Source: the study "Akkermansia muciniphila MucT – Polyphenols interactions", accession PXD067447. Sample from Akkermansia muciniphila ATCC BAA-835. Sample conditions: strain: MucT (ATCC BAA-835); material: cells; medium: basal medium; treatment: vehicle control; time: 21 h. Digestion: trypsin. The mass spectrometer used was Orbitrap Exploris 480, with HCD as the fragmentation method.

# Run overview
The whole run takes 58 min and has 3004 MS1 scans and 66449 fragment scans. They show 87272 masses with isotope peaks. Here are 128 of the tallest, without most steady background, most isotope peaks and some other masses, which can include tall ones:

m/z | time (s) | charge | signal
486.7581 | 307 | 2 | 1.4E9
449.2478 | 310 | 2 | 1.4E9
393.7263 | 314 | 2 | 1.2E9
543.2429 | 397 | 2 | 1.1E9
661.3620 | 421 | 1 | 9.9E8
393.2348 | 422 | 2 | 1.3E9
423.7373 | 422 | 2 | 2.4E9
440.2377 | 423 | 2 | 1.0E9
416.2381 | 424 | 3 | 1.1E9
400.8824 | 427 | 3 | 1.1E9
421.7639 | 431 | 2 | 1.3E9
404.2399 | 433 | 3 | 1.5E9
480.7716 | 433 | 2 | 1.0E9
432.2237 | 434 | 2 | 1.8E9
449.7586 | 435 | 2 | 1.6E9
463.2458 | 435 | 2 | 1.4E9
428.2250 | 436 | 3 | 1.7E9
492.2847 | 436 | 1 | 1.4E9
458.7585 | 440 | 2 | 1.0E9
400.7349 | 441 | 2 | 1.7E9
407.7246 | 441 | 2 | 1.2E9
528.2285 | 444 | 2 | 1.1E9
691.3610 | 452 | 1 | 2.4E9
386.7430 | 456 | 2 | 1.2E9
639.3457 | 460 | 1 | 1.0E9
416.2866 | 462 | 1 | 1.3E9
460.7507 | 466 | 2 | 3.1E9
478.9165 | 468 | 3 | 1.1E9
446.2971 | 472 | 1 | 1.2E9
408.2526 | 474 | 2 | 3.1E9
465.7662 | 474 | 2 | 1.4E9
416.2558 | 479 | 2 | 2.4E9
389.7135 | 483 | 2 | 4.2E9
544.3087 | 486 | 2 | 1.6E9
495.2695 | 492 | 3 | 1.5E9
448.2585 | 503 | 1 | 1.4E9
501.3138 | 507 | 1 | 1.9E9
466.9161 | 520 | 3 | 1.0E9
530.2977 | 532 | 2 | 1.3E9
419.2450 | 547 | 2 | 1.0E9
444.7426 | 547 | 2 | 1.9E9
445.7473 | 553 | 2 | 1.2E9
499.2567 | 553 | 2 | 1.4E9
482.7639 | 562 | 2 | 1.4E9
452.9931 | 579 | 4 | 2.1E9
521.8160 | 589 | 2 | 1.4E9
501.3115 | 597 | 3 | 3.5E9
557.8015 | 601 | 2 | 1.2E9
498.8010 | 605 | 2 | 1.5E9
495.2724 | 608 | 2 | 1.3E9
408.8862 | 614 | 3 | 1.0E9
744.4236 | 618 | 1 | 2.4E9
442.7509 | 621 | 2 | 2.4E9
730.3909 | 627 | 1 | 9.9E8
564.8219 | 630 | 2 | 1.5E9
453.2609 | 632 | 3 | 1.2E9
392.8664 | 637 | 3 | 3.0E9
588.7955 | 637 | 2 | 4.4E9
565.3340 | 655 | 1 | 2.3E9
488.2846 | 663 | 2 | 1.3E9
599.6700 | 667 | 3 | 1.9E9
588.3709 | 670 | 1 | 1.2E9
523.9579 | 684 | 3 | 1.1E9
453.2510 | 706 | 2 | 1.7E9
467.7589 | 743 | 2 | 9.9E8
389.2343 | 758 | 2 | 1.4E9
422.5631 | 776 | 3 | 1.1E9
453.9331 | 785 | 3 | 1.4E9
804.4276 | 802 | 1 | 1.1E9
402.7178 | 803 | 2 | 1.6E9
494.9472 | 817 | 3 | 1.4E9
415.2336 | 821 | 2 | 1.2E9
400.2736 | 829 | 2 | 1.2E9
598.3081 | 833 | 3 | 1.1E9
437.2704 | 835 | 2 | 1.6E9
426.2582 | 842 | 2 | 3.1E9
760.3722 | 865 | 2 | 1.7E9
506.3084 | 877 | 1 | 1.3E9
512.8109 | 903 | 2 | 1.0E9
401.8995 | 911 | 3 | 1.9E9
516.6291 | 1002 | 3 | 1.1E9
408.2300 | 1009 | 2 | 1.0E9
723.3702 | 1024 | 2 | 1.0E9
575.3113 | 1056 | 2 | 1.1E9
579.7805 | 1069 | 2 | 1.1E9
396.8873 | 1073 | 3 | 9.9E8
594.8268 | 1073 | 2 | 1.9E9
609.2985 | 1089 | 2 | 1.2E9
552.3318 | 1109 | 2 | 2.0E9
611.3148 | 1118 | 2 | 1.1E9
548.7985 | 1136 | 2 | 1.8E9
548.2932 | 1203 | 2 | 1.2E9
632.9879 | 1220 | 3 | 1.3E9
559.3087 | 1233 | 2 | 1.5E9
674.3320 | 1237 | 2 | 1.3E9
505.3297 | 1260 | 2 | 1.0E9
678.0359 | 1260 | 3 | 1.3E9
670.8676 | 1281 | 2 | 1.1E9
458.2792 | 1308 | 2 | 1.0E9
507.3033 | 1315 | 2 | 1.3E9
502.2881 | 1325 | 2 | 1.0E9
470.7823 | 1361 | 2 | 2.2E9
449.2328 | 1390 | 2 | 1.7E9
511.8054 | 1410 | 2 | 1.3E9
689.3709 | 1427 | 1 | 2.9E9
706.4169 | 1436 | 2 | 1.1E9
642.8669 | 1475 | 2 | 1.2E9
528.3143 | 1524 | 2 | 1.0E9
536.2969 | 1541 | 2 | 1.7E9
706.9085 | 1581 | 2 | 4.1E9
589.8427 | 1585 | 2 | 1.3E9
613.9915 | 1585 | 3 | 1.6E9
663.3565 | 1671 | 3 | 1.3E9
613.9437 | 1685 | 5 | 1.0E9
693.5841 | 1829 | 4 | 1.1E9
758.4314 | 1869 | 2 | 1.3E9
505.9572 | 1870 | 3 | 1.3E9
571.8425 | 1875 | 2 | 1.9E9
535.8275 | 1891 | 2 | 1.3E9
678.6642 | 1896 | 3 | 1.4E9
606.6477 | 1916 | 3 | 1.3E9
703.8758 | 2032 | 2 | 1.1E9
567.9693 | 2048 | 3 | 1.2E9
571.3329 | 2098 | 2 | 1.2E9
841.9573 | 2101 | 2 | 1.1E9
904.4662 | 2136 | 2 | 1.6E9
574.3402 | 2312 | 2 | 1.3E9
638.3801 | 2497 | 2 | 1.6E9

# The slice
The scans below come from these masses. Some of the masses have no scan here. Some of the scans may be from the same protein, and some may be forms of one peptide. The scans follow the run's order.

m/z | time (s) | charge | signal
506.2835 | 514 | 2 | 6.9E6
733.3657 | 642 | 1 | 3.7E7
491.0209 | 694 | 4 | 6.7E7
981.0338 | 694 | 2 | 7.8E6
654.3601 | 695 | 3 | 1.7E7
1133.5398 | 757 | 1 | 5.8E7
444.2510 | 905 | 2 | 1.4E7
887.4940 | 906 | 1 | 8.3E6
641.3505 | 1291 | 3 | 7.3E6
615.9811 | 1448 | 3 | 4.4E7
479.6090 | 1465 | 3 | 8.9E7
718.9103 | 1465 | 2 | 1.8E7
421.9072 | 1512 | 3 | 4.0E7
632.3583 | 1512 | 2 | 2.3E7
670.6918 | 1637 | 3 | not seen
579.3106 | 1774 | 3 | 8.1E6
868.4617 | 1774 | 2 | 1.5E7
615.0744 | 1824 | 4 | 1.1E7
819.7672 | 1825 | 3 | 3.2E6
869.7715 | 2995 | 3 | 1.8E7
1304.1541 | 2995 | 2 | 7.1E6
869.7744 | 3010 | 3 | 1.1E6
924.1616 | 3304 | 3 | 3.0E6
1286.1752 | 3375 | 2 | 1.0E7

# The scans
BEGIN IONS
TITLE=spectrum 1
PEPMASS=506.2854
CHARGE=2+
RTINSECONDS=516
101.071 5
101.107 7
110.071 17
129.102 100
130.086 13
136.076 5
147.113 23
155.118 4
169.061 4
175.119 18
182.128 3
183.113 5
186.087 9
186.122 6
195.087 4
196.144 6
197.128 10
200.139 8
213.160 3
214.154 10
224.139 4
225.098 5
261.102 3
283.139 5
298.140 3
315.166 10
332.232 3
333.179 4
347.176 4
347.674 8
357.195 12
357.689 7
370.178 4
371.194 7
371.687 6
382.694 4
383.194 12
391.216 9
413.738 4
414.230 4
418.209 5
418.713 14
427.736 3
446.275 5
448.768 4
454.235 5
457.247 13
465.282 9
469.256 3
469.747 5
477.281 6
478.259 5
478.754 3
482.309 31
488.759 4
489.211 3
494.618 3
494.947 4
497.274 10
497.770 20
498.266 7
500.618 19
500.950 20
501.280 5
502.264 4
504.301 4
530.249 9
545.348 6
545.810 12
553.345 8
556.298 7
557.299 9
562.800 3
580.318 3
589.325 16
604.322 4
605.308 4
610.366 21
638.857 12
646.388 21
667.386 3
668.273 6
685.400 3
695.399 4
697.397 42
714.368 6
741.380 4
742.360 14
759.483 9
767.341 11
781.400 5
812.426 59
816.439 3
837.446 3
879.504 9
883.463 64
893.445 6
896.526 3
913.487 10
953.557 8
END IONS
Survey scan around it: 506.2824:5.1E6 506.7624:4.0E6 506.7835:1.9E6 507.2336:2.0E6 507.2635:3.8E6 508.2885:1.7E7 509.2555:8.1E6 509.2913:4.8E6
Sequence: KADSGAPPLR
Estimated confidence: near certain, 99%
Other possibilities: none
Peak annotations:
a1: 101.107
y1: 175.119
b2-H2O: 182.128
b2-NH3: 183.113
b2: 200.139
b3-NH3: 298.140
b3: 315.166
y4-NH3: 465.282
y4: 482.309
parent-H2O++: 497.274
parent-NH3++: 497.770
y5: 553.345
y6: 610.366
y7: 697.397
y8: 812.426
b9: 837.446
y9: 883.463
Looks chimeric with: QLVSHGHITVNGKK/3 at m/z 506.62, with y1 147.113, y3 332.232, y4 446.275, y6 646.388, y8 896.526, y9 953.557

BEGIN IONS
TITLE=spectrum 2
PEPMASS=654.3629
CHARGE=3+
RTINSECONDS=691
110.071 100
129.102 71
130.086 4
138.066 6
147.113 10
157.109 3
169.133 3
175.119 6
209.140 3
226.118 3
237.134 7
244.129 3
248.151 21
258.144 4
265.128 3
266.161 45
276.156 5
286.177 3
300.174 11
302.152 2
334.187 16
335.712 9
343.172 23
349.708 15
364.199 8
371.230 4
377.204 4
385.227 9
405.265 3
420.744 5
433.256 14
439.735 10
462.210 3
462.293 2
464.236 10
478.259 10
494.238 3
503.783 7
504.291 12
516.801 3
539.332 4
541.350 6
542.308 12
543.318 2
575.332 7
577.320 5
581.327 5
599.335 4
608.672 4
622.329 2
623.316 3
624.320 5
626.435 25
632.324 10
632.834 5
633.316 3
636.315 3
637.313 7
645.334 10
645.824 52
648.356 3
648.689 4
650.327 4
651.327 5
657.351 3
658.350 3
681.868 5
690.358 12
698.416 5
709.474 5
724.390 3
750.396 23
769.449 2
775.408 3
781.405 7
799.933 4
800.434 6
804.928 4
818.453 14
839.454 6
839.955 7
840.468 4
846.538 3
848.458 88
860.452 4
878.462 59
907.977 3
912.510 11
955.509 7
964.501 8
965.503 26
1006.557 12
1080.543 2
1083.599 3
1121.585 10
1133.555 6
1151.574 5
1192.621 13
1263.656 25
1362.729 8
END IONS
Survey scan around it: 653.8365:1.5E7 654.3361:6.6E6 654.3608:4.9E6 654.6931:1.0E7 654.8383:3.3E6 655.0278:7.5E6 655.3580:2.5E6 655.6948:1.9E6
Sequence: HKPVHVAADKPGFLSTEK
Estimated confidence: very likely, 90%
Other possibilities: none
Peak annotations:
imm H: 110.071
y1-H2O: 129.102
y1-NH3: 130.086
y1: 147.113
int. VH-CO: 209.140
int. VH: 237.134
int. DK: 244.129
b2-H2O: 248.151
y2-H2O: 258.144
b2: 266.161
y2: 276.156
b5++: 300.174
int. PGF: 302.152
int. PVH: 334.187
b6++: 349.708
y3: 377.204
b7++: 385.227
b8++: 420.744
int. PVHV: 433.256
y8++: 439.735
y4: 464.236
b9++: 478.259
y9++: 503.783
int. PVHVA: 504.291
b10++: 542.308
int. PVHVAA: 575.332
y5: 577.320
b5-H2O: 581.327
b5: 599.335
y17+++: 608.672
parent-H2O+++: 648.356
parent-NH3+++: 648.689
y13++: 681.868
b6: 698.416
y6: 724.390
y14++: 750.396
b7: 769.449
y7: 781.405
y15++: 799.933
y15++ M+1: 800.434
y16-H2O++: 839.454
y16-H2O++ M+1: 839.955
y16++: 848.458
y8-H2O: 860.452
y8: 878.462
b17++: 907.977
y17++: 912.510
b9: 955.509
y9: 1006.557
b10: 1083.599
y10: 1121.585
y11: 1192.621
y12: 1263.656
y13: 1362.729
Looks chimeric with: RADWKPTYNR/2 at m/z 653.84, with y1 175.119, b3 343.172, y5 650.327, b5 657.351, y7 964.501

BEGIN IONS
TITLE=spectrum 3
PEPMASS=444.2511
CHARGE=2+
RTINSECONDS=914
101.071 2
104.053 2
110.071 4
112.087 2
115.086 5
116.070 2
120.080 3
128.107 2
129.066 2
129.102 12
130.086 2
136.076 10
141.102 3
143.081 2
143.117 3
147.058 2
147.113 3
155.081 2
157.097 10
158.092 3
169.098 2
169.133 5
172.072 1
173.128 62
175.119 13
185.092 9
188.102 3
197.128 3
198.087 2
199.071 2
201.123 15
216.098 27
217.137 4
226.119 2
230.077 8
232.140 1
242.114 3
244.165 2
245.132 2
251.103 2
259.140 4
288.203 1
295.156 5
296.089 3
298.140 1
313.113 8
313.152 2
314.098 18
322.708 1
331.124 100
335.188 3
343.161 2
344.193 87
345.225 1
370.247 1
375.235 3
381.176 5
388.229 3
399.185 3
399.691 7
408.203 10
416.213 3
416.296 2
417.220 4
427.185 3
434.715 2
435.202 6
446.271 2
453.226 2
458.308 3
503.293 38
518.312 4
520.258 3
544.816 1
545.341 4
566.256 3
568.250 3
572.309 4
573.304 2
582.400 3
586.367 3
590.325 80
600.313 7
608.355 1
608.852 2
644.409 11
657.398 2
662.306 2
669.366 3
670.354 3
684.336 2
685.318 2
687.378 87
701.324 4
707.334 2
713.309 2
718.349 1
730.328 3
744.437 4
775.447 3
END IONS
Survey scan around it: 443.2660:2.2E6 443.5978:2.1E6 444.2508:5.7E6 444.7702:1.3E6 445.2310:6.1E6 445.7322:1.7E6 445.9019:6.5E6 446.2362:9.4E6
Sequence: SIPSGASLR
Estimated confidence: near certain, 99%
Other possibilities: none
Peak annotations:
int. GA-CO: 101.071
imm R-NH3: 112.087
int. GA: 129.066
int. PS-CO: 157.097
y1-NH3: 158.092
a2: 173.128
y1: 175.119
int. PS: 185.092
int. SGA-H2O: 198.087
b2: 201.123
int. SGA: 216.098
int. PSG: 242.114
y2: 288.203
int. PSGA: 313.152
y7-H2O++: 335.188
y7++: 344.193
y3: 375.235
y4: 446.271
y5: 503.293
y6-H2O: 572.309
y6-NH3: 573.304
y6: 590.325
y7-H2O: 669.366
y7-NH3: 670.354
y7: 687.378
Looks chimeric with: LMVEKLR/2 at m/z 444.77, with b2 245.132, y3 416.296, y4 545.341, y5 644.409, y6 775.447

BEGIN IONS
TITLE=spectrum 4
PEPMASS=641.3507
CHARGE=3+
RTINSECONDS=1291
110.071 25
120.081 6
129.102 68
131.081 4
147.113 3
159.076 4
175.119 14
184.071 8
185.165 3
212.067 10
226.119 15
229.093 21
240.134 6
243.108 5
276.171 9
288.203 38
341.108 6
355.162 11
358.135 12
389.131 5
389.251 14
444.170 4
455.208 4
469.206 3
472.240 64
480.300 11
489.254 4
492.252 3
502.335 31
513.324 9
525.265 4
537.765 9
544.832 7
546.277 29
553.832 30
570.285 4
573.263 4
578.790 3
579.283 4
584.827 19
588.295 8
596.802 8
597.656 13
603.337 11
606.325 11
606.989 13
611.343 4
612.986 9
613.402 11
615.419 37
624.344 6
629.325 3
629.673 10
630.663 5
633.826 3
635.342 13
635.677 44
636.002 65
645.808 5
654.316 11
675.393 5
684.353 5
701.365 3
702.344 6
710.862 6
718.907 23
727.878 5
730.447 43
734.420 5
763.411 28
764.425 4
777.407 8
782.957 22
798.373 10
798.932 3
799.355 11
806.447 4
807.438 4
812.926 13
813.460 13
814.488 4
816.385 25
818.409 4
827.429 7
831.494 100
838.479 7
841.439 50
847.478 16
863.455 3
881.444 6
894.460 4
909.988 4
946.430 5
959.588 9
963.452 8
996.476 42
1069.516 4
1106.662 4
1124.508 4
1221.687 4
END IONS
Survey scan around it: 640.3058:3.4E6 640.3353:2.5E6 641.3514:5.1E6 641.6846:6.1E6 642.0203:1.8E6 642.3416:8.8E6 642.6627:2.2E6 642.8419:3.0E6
Sequence: NNEKSKDFKTDILTIR
Estimated confidence: near certain, 99%
Other possibilities: none
Peak annotations:
imm F: 120.081
y1: 175.119
b2-NH3: 212.067
b2: 229.093
int. FK: 276.171
y2: 288.203
b3-NH3: 341.108
b3: 358.135
y3: 389.251
b4-NH3: 469.206
y8++: 480.300
y4: 502.335
b9-NH3++: 537.765
y9-H2O++: 544.832
b9++: 546.277
y9++: 553.832
b5: 573.263
b10-NH3++: 588.295
b10++: 596.802
y15+++: 603.337
y10++: 611.343
y5: 615.419
parent-H2O+++: 635.342
parent-NH3+++: 635.677
b11-NH3++: 645.808
b11++: 654.316
y11++: 675.393
b6: 701.365
b12-NH3++: 702.344
b12++: 710.862
y12++: 718.907
y6: 730.447
y13++: 782.957
b7-H2O: 798.373
b7-NH3: 799.355
b7: 816.385
y7: 831.494
y14-H2O++: 838.479
y14++: 847.478
b8-NH3: 946.430
y8: 959.588
b8: 963.452
y9: 1106.662
y10: 1221.687

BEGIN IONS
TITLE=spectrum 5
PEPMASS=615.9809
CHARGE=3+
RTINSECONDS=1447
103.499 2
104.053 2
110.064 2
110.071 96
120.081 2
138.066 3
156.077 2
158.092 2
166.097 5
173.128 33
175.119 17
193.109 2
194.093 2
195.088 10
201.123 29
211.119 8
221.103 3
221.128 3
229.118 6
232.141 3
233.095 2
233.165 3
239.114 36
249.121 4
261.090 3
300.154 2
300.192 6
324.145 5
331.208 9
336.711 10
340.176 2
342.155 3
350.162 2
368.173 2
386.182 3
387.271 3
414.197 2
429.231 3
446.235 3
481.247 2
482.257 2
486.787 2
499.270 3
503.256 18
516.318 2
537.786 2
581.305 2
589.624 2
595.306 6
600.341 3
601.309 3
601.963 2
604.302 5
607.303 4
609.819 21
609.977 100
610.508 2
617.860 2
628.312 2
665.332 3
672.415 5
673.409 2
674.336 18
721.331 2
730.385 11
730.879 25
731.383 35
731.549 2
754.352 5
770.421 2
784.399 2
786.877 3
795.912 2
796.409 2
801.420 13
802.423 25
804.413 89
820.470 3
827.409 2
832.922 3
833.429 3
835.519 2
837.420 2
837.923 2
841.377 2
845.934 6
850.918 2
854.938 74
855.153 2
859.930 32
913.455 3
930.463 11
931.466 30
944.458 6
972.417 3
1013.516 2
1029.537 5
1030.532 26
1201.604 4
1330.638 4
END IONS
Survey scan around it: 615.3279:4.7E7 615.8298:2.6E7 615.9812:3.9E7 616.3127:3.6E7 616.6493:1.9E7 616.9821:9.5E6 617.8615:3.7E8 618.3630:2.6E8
Sequence: HTFIEGSIC(+71.04)DRELVR
Estimated confidence: likely, 75%
Other possibilities: none
Peak annotations:
imm H: 110.071
imm F: 120.081
y1-NH3: 158.092
int. SI-CO: 173.128
y1: 175.119
int. SI: 201.123
a2: 211.119
b2-H2O: 221.103
int. TF-CO: 221.128
b2: 239.114
int. TF: 249.121
int. IEG: 300.154
y5++: 336.711
b3-H2O: 368.173
b3: 386.182
y3: 387.271
y7++: 481.247
b4: 499.270
y4: 516.318
y8++: 537.786
y9++: 581.305
y10++: 609.819
parent-H2O+++: 609.977
b5: 628.312
y11-H2O++: 665.332
y5: 672.415
y11++: 674.336
b12-H2O++: 721.331
y12++: 730.879
y12++ M+1: 731.383
b7-H2O: 754.352
y6-NH3: 770.421
b13++: 786.877
y13++: 804.413
b14-H2O++: 827.409
y14-H2O++: 845.934
y14++: 854.938
y7-NH3: 944.458
y10-NH3: 1201.604

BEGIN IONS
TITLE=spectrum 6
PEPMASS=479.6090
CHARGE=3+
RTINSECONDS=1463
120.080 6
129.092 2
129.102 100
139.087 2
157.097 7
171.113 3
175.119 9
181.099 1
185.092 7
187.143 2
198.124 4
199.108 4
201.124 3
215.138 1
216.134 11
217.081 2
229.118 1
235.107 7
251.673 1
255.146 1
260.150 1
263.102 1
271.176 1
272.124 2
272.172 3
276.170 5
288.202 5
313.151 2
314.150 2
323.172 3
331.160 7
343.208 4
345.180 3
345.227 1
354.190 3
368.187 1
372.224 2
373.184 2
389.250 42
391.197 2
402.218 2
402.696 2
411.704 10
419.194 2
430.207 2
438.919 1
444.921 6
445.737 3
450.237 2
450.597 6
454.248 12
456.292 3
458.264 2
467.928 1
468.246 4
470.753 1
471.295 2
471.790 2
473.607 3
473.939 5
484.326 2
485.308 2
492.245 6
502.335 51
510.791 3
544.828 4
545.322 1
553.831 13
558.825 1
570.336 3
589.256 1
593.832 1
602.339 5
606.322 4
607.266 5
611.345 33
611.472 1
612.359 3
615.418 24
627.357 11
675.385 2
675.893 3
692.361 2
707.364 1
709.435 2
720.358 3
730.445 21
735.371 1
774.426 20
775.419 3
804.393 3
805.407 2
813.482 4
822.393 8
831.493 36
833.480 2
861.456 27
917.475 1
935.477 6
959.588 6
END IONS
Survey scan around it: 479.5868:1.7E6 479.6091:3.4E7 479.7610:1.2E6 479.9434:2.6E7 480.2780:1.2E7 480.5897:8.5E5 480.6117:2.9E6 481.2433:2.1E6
Against scan 4, the neutral mass is about 485.23 Da lighter. Shared peaks include that scan's y4, y5, y6, y7, y8, y9++, y10++ and y11++. Shifted by that mass, divided by the ion's charge: scan 4's b6 to 216.134 (b2 here), b7 to 331.160 (b3 here), b10++ to 354.190 (b6++ here), b11++ to 411.704 (b7++ here), b12++ to 468.246 (b8++ here).
Sequence: SKDFKTDILTIR
Estimated confidence: near certain, 99%
Other possibilities: none
Peak annotations:
imm F: 120.080
y1: 175.119
int. LT-CO: 187.143
b2-H2O: 198.124
b2-NH3: 199.108
int. DI-CO: 201.124
int. LT: 215.138
b2: 216.134
int. TD: 217.081
int. DI: 229.118
int. DF-CO: 235.107
y4++: 251.673
int. DF: 263.102
y2-NH3: 271.176
int. FK: 276.170
y2: 288.202
b3-H2O: 313.151
b3: 331.160
b6-H2O++: 345.180
b6++: 354.190
y3-NH3: 372.224
y3: 389.250
int. KDF: 391.197
b7-H2O++: 402.696
b7++: 411.704
y11+++: 450.597
int. KTDI: 458.264
b8++: 468.246
y8-H2O++: 471.295
y8-NH3++: 471.790
parent-H2O+++: 473.607
parent-NH3+++: 473.939
y4-H2O: 484.326
y4-NH3: 485.308
int. DFKT: 492.245
y4: 502.335
y9-H2O++: 544.828
y9-NH3++: 545.322
y9++: 553.831
y10-H2O++: 602.339
b5: 606.322
y10++: 611.345
y5: 615.418
y11++: 675.385
b6: 707.364
y6: 730.445
b7-H2O: 804.393
y7-H2O: 813.482
b7: 822.393
y7: 831.493
b8-H2O: 917.475
b8: 935.477
y8: 959.588

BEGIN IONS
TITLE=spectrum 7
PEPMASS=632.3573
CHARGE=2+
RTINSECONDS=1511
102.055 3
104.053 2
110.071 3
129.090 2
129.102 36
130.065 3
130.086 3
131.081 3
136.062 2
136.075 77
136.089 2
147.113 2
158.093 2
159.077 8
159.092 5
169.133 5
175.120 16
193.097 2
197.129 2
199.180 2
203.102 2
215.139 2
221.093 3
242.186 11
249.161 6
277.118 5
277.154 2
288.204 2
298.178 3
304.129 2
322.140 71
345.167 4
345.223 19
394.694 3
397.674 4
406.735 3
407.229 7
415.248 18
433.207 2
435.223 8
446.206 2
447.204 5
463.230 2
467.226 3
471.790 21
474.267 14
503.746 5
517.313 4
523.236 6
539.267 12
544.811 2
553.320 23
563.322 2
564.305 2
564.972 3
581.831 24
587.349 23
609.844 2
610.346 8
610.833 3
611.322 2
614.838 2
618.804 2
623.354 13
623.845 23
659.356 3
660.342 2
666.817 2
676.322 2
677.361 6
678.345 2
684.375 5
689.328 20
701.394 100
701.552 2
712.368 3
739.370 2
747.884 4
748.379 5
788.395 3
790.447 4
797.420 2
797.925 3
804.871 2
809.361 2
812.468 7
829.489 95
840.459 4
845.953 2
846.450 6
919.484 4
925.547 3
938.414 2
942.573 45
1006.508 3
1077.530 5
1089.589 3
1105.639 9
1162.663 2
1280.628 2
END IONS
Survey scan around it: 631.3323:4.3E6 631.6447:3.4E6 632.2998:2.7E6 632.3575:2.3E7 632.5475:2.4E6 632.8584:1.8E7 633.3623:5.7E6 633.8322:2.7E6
Sequence: TGYLKNLEGLR
Estimated confidence: near certain, 99%
Other possibilities: none
Peak annotations:
imm E: 102.055
a2: 131.081
imm Y: 136.075
y1-NH3: 158.093
b2: 159.077
y1: 175.120
int. GY-CO: 193.097
int. GY: 221.093
int. LK: 242.186
int. YL-CO: 249.161
int. YL: 277.154
y2: 288.204
b3-H2O: 304.129
b3: 322.140
y3: 345.223
y7-NH3++: 406.735
a4: 407.229
y7++: 415.248
b4: 435.223
y8++: 471.790
y4: 474.267
y9-NH3++: 544.811
y9++: 553.320
b5: 563.322
y10++: 581.831
y5: 587.349
parent-H2O++: 623.354
parent-NH3++: 623.845
b6-H2O: 659.356
b6-NH3: 660.342
b6: 677.361
y6-NH3: 684.375
y6: 701.394
b7: 790.447
y7-NH3: 812.468
y7: 829.489
b8: 919.484
y8-NH3: 925.547
y8: 942.573
b10: 1089.589
y9: 1105.639
y10: 1162.663

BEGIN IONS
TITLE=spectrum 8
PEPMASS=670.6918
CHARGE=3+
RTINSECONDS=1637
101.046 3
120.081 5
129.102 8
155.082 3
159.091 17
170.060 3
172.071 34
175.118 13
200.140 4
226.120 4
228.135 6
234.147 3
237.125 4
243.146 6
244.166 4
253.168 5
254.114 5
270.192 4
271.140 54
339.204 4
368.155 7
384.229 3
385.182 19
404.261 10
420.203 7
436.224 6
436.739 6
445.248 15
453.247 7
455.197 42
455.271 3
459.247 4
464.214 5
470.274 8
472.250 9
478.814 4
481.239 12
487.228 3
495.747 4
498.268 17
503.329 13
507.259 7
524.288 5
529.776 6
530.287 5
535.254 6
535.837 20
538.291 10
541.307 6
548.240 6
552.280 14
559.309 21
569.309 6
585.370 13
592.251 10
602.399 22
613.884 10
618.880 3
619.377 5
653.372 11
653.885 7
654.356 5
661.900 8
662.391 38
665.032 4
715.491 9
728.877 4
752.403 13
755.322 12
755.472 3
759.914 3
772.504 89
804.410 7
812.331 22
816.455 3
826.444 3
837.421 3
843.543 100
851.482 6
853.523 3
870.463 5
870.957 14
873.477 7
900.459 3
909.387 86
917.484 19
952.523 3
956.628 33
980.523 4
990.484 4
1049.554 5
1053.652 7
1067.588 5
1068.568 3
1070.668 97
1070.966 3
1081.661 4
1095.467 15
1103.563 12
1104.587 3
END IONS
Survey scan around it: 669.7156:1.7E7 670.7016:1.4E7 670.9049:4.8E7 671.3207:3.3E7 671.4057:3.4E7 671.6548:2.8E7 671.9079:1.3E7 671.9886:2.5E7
Sequence: unidentified
Part of the spectrum fits: NGVNLAGLVVTKR/2 at m/z 670.90, with b2 172.071, y1 175.118, b3 271.140, b4 385.182, y3 404.261, b5 498.268, y4 503.329, y5 602.399, y7 772.504, y8 843.543, y9 956.628, y10 1070.668

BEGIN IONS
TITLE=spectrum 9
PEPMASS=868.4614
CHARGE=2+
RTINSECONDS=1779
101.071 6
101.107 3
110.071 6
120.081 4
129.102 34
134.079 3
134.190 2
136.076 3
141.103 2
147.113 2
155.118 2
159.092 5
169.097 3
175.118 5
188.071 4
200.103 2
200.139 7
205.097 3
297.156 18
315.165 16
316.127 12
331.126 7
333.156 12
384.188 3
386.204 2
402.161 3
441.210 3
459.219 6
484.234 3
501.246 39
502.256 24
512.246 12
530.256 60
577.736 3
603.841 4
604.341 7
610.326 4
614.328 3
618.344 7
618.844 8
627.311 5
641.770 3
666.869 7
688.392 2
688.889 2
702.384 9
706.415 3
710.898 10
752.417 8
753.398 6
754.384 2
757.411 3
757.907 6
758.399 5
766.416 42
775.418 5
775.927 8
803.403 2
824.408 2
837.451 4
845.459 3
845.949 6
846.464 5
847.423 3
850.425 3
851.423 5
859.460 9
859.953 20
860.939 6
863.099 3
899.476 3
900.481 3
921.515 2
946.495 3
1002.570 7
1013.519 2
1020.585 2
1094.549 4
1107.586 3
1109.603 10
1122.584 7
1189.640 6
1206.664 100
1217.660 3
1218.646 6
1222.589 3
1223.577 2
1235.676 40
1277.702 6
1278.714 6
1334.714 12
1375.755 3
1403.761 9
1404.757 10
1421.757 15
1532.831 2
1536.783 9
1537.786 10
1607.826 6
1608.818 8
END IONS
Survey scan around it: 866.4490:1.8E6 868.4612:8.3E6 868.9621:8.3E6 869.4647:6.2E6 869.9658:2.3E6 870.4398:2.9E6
Relative to scan 1, this peptide measures about 724.35 Da heavier. Shared peaks include scan 1's b2, b3 and b9. Shifted by that mass: scan 1's y1 to 899.476 (y7 here), y4 to 1206.664 (y10 here), y5 to 1277.702 (y11 here), y6 to 1334.714 (y12 here), y7 to 1421.757 (y13 here).
Sequence: KADSGAPPLRELPAQW
Estimated confidence: near certain, 99%
Other possibilities: none
Peak annotations:
imm Q: 101.071
a1: 101.107
int. AP-CO: 141.103
imm W: 159.092
int. AP: 169.097
int. AQ: 200.103
b2: 200.139
y1: 205.097
b3-H2O: 297.156
b3: 315.165
y2-NH3: 316.127
int. ADSG: 331.126
y2: 333.156
b4-H2O: 384.188
b5-H2O: 441.210
b5: 459.219
y4: 501.246
b6-H2O: 512.246
b6: 530.256
y10++: 603.841
y5: 614.328
b12++: 618.344
b12++ M+1: 618.844
b7: 627.311
b13++: 666.869
b14++: 702.384
b15-H2O++: 757.411
b15-NH3++: 757.907
b15++: 766.416
b9: 837.451
parent-H2O++: 859.460
parent-NH3++: 859.953
y7: 899.476
y9: 1109.603
b11: 1122.584
y10-NH3: 1189.640
y10: 1206.664
b12-H2O: 1217.660
b12-NH3: 1218.646
b12: 1235.676
y11: 1277.702
y11 M+1: 1278.714
y12: 1334.714
b14: 1403.761
b14 M+1: 1404.757
y13: 1421.757
y14: 1536.783
y14 M+1: 1537.786
y15: 1607.826
y15 M+1: 1608.818

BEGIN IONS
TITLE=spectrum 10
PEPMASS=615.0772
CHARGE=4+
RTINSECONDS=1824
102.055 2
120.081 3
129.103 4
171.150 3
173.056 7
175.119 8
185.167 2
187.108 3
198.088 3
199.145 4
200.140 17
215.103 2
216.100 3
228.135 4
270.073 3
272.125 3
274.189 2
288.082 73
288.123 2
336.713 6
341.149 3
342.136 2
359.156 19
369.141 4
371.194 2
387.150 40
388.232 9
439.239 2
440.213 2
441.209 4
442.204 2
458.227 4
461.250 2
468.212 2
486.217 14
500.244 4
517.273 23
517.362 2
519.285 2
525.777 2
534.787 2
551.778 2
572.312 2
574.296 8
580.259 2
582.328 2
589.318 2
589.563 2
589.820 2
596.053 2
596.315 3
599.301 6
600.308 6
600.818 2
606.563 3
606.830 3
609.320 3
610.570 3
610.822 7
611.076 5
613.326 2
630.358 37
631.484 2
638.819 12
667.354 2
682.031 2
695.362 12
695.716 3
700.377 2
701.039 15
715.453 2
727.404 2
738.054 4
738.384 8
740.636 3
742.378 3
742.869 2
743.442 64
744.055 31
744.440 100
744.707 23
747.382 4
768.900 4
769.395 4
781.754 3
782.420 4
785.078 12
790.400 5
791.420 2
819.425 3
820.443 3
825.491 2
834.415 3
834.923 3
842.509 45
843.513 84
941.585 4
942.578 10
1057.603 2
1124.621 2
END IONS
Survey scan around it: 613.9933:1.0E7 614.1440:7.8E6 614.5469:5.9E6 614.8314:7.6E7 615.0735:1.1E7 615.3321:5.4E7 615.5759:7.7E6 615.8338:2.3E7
Sequence: NLEGLRHTFIEGSICDRELVR
Estimated confidence: very likely, 90%
Other possibilities: none
Peak annotations:
imm E: 102.055
imm F: 120.081
y1: 175.119
a2: 200.140
b2: 228.135
y2: 274.189
y5++: 336.713
b8++: 461.250
b9-H2O++: 525.777
b9++: 534.787
y10++: 574.296
b10-H2O++: 582.328
parent-H2O++++: 610.570
parent-NH3++++: 610.822
parent-NH3++++ M+1: 611.076
y11++: 638.819
y17+++: 682.031
y12++: 695.362
y18+++: 701.039
y19+++: 744.055
y13++: 768.900
y13++ M+1: 769.395
y20+++: 781.754
y14++: 819.425
b7: 820.443

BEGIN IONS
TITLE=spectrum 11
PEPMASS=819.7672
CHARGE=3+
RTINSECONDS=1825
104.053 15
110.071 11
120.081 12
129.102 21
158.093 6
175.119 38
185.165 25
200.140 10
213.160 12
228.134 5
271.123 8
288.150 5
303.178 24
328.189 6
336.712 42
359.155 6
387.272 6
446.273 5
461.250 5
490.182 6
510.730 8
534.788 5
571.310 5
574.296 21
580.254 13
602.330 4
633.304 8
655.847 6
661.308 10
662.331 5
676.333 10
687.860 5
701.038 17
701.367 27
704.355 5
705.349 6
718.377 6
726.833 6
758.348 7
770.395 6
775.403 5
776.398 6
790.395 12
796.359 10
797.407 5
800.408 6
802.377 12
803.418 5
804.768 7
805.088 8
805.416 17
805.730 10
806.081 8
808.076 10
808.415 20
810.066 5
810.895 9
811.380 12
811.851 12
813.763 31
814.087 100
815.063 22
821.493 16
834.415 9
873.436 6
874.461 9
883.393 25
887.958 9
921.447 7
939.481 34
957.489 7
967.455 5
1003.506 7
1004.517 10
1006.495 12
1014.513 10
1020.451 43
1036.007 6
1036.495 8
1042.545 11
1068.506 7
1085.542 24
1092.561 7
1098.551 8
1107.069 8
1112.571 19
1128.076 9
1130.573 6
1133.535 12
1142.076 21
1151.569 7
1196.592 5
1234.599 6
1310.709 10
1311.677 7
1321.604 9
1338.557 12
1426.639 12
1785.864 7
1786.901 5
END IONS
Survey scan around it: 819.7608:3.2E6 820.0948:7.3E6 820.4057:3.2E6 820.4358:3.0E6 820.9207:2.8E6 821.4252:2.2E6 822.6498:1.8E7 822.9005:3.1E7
Same neutral mass as scan 10, at another charge and at about the same time. Shared peaks include scan 10's b2, b8++, b9++, y1, y5++, y10++ and y18+++.
Sequence: NLEGLRHTFIEGSICDRELVR
Estimated confidence: very likely, 90%
Other possibilities: none
Peak annotations:
imm H: 110.071
imm F: 120.081
y1-NH3: 158.093
y1: 175.119
a2: 200.140
b2: 228.134
y5++: 336.712
y3: 387.272
b8++: 461.250
b9++: 534.788
y10++: 574.296
b11++: 655.847
y18+++: 701.038
y18+++ M+1: 701.367
b14-H2O++: 775.403
b7-NH3: 803.418
parent-H2O+++: 813.763
parent-NH3+++: 814.087
y15++: 887.958
y16-NH3++: 957.489
b18++: 1036.007
y18-NH3++: 1042.545
y19-NH3++: 1107.069
y10-NH3: 1130.573
b20++: 1142.076
b16: 1785.864
Looks chimeric with: MRYEPLPSSFFAGNREELASR/3 at m/z 819.74, with b2 288.150, y4 446.273, b4 580.254, y6 704.355, b6 790.395

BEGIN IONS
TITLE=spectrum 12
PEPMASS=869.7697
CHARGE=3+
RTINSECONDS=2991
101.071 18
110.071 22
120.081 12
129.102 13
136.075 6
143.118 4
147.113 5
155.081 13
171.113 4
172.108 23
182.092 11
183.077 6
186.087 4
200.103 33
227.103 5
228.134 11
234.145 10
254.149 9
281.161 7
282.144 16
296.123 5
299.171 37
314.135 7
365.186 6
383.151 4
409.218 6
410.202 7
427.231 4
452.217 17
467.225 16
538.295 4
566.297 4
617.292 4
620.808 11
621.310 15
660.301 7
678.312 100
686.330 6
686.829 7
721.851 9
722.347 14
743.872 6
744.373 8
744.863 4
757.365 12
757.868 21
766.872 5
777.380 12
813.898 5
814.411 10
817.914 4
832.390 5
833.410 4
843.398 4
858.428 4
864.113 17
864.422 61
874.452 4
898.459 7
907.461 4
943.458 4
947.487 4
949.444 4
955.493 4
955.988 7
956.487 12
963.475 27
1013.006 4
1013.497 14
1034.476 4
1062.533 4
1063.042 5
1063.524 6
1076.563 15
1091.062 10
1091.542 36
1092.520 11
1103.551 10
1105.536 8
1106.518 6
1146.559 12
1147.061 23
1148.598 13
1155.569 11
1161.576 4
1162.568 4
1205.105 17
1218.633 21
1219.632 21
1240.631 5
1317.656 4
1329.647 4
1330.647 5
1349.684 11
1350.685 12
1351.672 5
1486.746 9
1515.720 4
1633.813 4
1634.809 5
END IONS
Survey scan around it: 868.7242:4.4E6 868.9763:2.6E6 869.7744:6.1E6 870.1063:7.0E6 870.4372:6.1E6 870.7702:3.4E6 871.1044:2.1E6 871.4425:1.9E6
Sequence: QAVQGVDYIFHMAALVSVPESMSK
Estimated confidence: near certain, 99%
Other possibilities: none
Peak annotations:
a1: 101.071
imm H: 110.071
imm F: 120.081
y1-H2O: 129.102
imm Y: 136.075
int. AV-CO: 143.118
y1: 147.113
int. AV: 171.113
a2: 172.108
b2-H2O: 182.092
b2-NH3: 183.077
int. QG: 186.087
b2: 200.103
int. PE: 227.103
int. VQ: 228.134
y2: 234.145
b3-H2O: 281.161
b3-NH3: 282.144
int. PES-H2O: 296.123
b3: 299.171
int. PES: 314.135
y3: 365.186
b4-H2O: 409.218
b4-NH3: 410.202
b4: 427.231
y4: 452.217
b5-NH3: 467.225
b6-NH3: 566.297
b11-H2O++: 620.808
b11-NH3++: 621.310
y6-H2O: 660.301
y6: 678.312
b12-H2O++: 686.330
b12-NH3++: 686.829
b13-H2O++: 721.851
b13-NH3++: 722.347
y14++: 743.872
y14++ M+1: 744.373
b14-H2O++: 757.365
b14-NH3++: 757.868
y7: 777.380
b15-H2O++: 813.898
b15-NH3++: 814.411
b8-H2O: 843.398
y8: 864.422
b17-NH3++: 907.461
y17++: 955.493
y17++ M+1: 955.988
b9-H2O: 956.487
y9: 963.475
y18++: 1013.006
y19++: 1062.533
y19++ M+1: 1063.042
y10: 1076.563
b10-H2O: 1103.551
y21-NH3++: 1146.559
y21-NH3++ M+1: 1147.061
y12: 1218.633
y12 M+1: 1219.632
y13: 1349.684
y13 M+1: 1350.685
y14: 1486.746
y15: 1633.813
y15 M+1: 1634.809

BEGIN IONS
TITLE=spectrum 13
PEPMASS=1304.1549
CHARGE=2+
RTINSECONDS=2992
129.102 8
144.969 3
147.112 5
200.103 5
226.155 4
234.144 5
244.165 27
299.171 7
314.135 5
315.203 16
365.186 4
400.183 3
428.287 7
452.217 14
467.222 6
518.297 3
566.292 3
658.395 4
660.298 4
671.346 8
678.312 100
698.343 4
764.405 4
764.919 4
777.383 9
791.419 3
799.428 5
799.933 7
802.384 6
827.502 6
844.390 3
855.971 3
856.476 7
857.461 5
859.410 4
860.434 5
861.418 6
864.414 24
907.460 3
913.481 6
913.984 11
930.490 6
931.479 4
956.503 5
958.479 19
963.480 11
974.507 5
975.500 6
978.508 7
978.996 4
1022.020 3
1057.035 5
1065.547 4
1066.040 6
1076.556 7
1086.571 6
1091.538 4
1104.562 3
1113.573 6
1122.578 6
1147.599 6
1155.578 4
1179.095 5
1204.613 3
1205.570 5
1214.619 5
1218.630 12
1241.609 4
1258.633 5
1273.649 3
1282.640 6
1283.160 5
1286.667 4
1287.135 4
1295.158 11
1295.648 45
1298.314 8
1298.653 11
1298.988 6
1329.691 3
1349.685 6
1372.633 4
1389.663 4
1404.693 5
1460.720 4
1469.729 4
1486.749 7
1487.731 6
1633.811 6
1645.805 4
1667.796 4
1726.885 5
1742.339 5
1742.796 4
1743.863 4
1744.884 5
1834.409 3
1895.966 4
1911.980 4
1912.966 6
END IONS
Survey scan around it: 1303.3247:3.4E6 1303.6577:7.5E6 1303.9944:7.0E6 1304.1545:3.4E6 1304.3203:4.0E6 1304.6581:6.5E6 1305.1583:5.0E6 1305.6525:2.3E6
Same neutral mass as scan 12, at another charge and at about the same time. Shared peaks include that scan's y7, y8, y9, y10, y12, y13, y14 and y15.
Sequence: QAVQGVDYIFHMAALVSVPESMSK
Estimated confidence: near certain, 99%
Other possibilities: none
Peak annotations:
y1-H2O: 129.102
y1: 147.112
b2: 200.103
y2: 234.144
b3: 299.171
int. PES: 314.135
y3: 365.186
int. QGVD: 400.183
y4: 452.217
b5-NH3: 467.222
b6-NH3: 566.292
y6-H2O: 660.298
y6: 678.312
b7: 698.343
y7: 777.383
b8-NH3: 844.390
b8: 861.418
y8: 864.414
b17-NH3++: 907.460
b9-H2O: 956.503
y9: 963.480
b9: 974.507
y10: 1076.556
y11: 1147.599
y22++: 1204.613
y12: 1218.630
b11-NH3: 1241.609
b11: 1258.633
parent-H2O++: 1295.158
parent-NH3++: 1295.648
y13: 1349.685
b12-NH3: 1372.633
b12: 1389.663
b13: 1460.720
y14-NH3: 1469.729
y14: 1486.749
y15: 1633.811
b16-NH3: 1726.885
b16: 1743.863
b18-H2O: 1911.980
b18-NH3: 1912.966
Looks chimeric with: RLQSGEMGVKGALQAAIDESSINSTFDELSDMVIAPK/3 at m/z 1303.32, with y2 244.165, y3 315.203, y4 428.287, y6 658.395, b6 671.346, b7 802.384, b8 859.410, b9 958.479, b10 1086.571

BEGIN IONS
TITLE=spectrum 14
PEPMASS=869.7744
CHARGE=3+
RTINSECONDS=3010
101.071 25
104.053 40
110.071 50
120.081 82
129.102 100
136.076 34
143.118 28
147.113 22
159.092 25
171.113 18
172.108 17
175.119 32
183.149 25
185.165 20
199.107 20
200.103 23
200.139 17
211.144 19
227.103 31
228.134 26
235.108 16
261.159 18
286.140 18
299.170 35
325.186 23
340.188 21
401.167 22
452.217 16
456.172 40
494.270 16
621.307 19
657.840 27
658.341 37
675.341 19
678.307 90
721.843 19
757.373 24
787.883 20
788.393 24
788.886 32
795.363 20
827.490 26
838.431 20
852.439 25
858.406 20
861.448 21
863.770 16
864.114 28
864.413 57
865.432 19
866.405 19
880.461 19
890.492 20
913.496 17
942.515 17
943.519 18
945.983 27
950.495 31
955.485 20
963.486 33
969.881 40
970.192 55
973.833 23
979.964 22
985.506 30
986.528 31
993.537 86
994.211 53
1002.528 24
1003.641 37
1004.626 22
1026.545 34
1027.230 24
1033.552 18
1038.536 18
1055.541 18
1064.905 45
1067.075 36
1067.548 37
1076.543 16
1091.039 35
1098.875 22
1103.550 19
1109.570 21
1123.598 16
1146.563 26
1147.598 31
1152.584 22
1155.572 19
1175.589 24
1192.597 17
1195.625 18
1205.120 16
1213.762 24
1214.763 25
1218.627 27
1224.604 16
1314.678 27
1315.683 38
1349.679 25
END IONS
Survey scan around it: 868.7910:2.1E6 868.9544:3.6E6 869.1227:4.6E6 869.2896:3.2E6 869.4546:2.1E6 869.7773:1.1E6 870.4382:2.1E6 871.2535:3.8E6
Same neutral mass as scan 13, at another charge and at about the same time. Shared peaks include scan 13's y1, y4, y6, y8, y9, y11, y12 and y13.
Sequence: QAVQGVDYIFHMAALVSVPESMSK
Estimated confidence: near certain, 98%
Other possibilities: none
Peak annotations:
a1: 101.071
imm M: 104.053
imm H: 110.071
imm F: 120.081
y1-H2O: 129.102
imm Y: 136.076
y1: 147.113
a2: 172.108
b2: 200.103
b3: 299.170
y4: 452.217
b11-NH3++: 621.307
y13++: 675.341
y6: 678.307
b13-H2O++: 721.843
b14-H2O++: 757.373
parent-H2O+++: 863.770
y8: 864.413
y16-NH3++: 865.432
y17++: 955.485
y9: 963.486
y20++: 1091.039
b10-H2O: 1103.550
y21-NH3++: 1146.563
y11: 1147.598
y12: 1218.627
y13: 1349.679

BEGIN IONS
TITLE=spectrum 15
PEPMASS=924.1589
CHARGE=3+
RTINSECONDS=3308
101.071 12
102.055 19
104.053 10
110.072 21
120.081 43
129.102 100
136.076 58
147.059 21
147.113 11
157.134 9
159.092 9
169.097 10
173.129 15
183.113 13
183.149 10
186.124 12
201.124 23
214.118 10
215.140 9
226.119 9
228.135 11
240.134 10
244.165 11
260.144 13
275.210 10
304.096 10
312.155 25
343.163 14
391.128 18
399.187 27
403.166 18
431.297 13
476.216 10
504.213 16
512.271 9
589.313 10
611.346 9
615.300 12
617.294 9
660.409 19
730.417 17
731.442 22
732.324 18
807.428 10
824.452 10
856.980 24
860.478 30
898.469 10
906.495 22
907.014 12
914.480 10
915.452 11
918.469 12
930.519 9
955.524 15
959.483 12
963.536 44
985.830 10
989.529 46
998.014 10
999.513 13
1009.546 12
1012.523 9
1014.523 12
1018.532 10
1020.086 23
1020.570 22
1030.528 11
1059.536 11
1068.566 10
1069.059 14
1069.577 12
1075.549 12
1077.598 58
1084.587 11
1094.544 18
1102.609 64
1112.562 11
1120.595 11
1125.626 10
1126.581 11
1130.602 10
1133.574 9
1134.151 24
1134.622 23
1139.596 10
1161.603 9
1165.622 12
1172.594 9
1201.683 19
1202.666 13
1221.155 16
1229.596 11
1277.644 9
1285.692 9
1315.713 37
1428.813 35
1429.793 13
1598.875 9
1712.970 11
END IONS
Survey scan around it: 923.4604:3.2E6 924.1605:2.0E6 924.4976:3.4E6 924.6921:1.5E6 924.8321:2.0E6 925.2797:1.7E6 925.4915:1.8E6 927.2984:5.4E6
Sequence: ISEC(+71.04)IDINVNGLLNVLEEASAAGVKK
Estimated confidence: very likely, 90%
Other possibilities: none
Peak annotations:
imm E: 102.055
y1-H2O: 129.102
y1: 147.113
a2: 173.129
b2-H2O: 183.113
int. NV-CO: 186.124
b2: 201.124
int. NV: 214.118
int. IN: 228.135
y2: 275.210
int. EC(+71.04): 304.096
b3-H2O: 312.155
int. DIN: 343.163
int. SEC(+71.04): 391.128
int. C(+71.04)ID: 403.166
y4: 431.297
a4: 476.216
b4: 504.213
b5: 617.294
y7: 660.409
y8: 731.442
b6: 732.324
y17++: 856.980
y9: 860.478
parent-NH3+++: 918.469
y19++: 963.536
y10: 989.529
y20++: 1020.086
y21-NH3++: 1069.059
y21++: 1077.598
y11-H2O: 1084.587
y11: 1102.609
y22-NH3++: 1125.626
y22++: 1134.151
y12: 1201.683
y23++: 1221.155
b11: 1229.596
y24++: 1285.692
y13: 1315.713
y14: 1428.813
y17: 1712.970

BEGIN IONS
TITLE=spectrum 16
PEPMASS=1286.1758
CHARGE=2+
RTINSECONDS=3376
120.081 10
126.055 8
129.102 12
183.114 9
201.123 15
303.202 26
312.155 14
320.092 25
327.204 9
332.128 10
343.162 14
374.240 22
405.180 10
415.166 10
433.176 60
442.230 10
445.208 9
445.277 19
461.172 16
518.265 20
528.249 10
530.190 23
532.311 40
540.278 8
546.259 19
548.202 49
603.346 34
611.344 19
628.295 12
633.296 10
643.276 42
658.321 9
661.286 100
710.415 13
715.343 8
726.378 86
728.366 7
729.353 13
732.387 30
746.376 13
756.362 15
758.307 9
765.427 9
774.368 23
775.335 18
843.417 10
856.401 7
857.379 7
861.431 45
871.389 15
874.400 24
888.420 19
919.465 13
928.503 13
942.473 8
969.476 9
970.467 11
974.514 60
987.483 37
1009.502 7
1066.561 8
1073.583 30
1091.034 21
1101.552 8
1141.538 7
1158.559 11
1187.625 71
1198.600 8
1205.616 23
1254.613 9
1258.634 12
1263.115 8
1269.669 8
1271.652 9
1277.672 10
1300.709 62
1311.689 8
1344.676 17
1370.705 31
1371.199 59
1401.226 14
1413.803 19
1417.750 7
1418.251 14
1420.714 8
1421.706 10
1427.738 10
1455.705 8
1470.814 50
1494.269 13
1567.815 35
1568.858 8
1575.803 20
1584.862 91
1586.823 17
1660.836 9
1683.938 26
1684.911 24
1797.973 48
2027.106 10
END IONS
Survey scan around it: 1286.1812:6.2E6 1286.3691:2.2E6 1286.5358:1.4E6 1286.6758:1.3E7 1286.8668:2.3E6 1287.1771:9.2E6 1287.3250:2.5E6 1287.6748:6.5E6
Sequence: ISECIDINVNGLLNVLEEASAAGVK
Estimated confidence: near certain, 99%
Other possibilities: none
Peak annotations:
y1-H2O: 129.102
b2-H2O: 183.114
b2: 201.123
y3: 303.202
b3-H2O: 312.155
int. SEC: 320.092
int. INV: 327.204
int. CID: 332.128
int. DIN: 343.162
y4: 374.240
a4: 405.180
b4-H2O: 415.166
b4: 433.176
int. DINV: 442.230
int. CIDI: 445.208
y5: 445.277
int. ECID: 461.172
a5: 518.265
b5-H2O: 528.249
y6: 532.311
b5: 546.259
y7: 603.346
a6: 633.296
b6-H2O: 643.276
b6: 661.286
y8: 732.387
a7: 746.376
b7-H2O: 756.362
b7: 774.368
y9-H2O: 843.417
y9: 861.431
b8-NH3: 871.389
b8: 888.420
b9-H2O: 969.476
y10: 974.514
b9: 987.483
y11: 1073.583
b11: 1158.559
y12: 1187.625
b12-NH3: 1254.613
parent-NH3++: 1277.672
y13: 1300.709
y14: 1413.803
y15: 1470.814
y16-NH3: 1567.815
y16: 1584.862
y17: 1683.938
y18: 1797.973

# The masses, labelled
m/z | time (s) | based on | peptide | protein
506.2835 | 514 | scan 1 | KADSGAPPLR | PEGA domain-containing protein (B2UML4)
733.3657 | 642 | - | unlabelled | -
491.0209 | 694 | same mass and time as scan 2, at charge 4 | HKPVHVAADKPGFLSTEK | PEGA domain-containing protein (B2UML4)
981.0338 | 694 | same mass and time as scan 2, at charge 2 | HKPVHVAADKPGFLSTEK | PEGA domain-containing protein (B2UML4)
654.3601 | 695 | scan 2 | HKPVHVAADKPGFLSTEK | PEGA domain-containing protein (B2UML4)
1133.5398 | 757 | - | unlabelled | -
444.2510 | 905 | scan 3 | SIPSGASLR | PEGA domain-containing protein (B2UML4)
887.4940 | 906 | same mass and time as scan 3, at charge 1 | SIPSGASLR | PEGA domain-containing protein (B2UML4)
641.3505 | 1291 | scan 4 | NNEKSKDFKTDILTIR | PEGA domain-containing protein (B2UML4)
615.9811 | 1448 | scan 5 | HTFIEGSIC(+71.04)DRELVR (uncertain) | NAD-dependent epimerase/dehydratase (B2UL87), if the peptide is right
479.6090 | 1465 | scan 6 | SKDFKTDILTIR | PEGA domain-containing protein (B2UML4)
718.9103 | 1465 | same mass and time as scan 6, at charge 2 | SKDFKTDILTIR | PEGA domain-containing protein (B2UML4)
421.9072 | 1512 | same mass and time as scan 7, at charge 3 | TGYLKNLEGLR | NAD-dependent epimerase/dehydratase (B2UL87)
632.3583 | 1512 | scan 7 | TGYLKNLEGLR | NAD-dependent epimerase/dehydratase (B2UL87)
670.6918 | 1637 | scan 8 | unlabelled | -
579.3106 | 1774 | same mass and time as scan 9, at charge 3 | KADSGAPPLRELPAQW | PEGA domain-containing protein (B2UML4)
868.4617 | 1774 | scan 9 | KADSGAPPLRELPAQW | PEGA domain-containing protein (B2UML4)
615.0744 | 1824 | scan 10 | NLEGLRHTFIEGSICDRELVR | NAD-dependent epimerase/dehydratase (B2UL87)
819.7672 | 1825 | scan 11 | NLEGLRHTFIEGSICDRELVR | NAD-dependent epimerase/dehydratase (B2UL87)
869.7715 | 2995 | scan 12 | QAVQGVDYIFHMAALVSVPESMSK | NAD-dependent epimerase/dehydratase (B2UL87)
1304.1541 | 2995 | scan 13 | QAVQGVDYIFHMAALVSVPESMSK | NAD-dependent epimerase/dehydratase (B2UL87)
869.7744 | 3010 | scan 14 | QAVQGVDYIFHMAALVSVPESMSK | NAD-dependent epimerase/dehydratase (B2UL87)
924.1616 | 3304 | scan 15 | ISEC(+71.04)IDINVNGLLNVLEEASAAGVKK | NAD-dependent epimerase/dehydratase (B2UL87)
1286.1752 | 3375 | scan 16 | ISECIDINVNGLLNVLEEASAAGVK | NAD-dependent epimerase/dehydratase (B2UL87)

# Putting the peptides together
- Scans 1, 2, 3, 4, 6 and 9: 6 peptides of PEGA domain-containing protein (Amuc_1752, B2UML4). These scans cover residues 33-41, 59-76, 93-108 and 111-126 of its 126 residues.
- Scans 7, 10, 11, 12, 13, 14, 15 and 16: 5 peptides of NAD-dependent epimerase/dehydratase (Amuc_0029, B2UL87). These scans cover residues 35-110 of its 308 residues. Scan 5 may belong here too.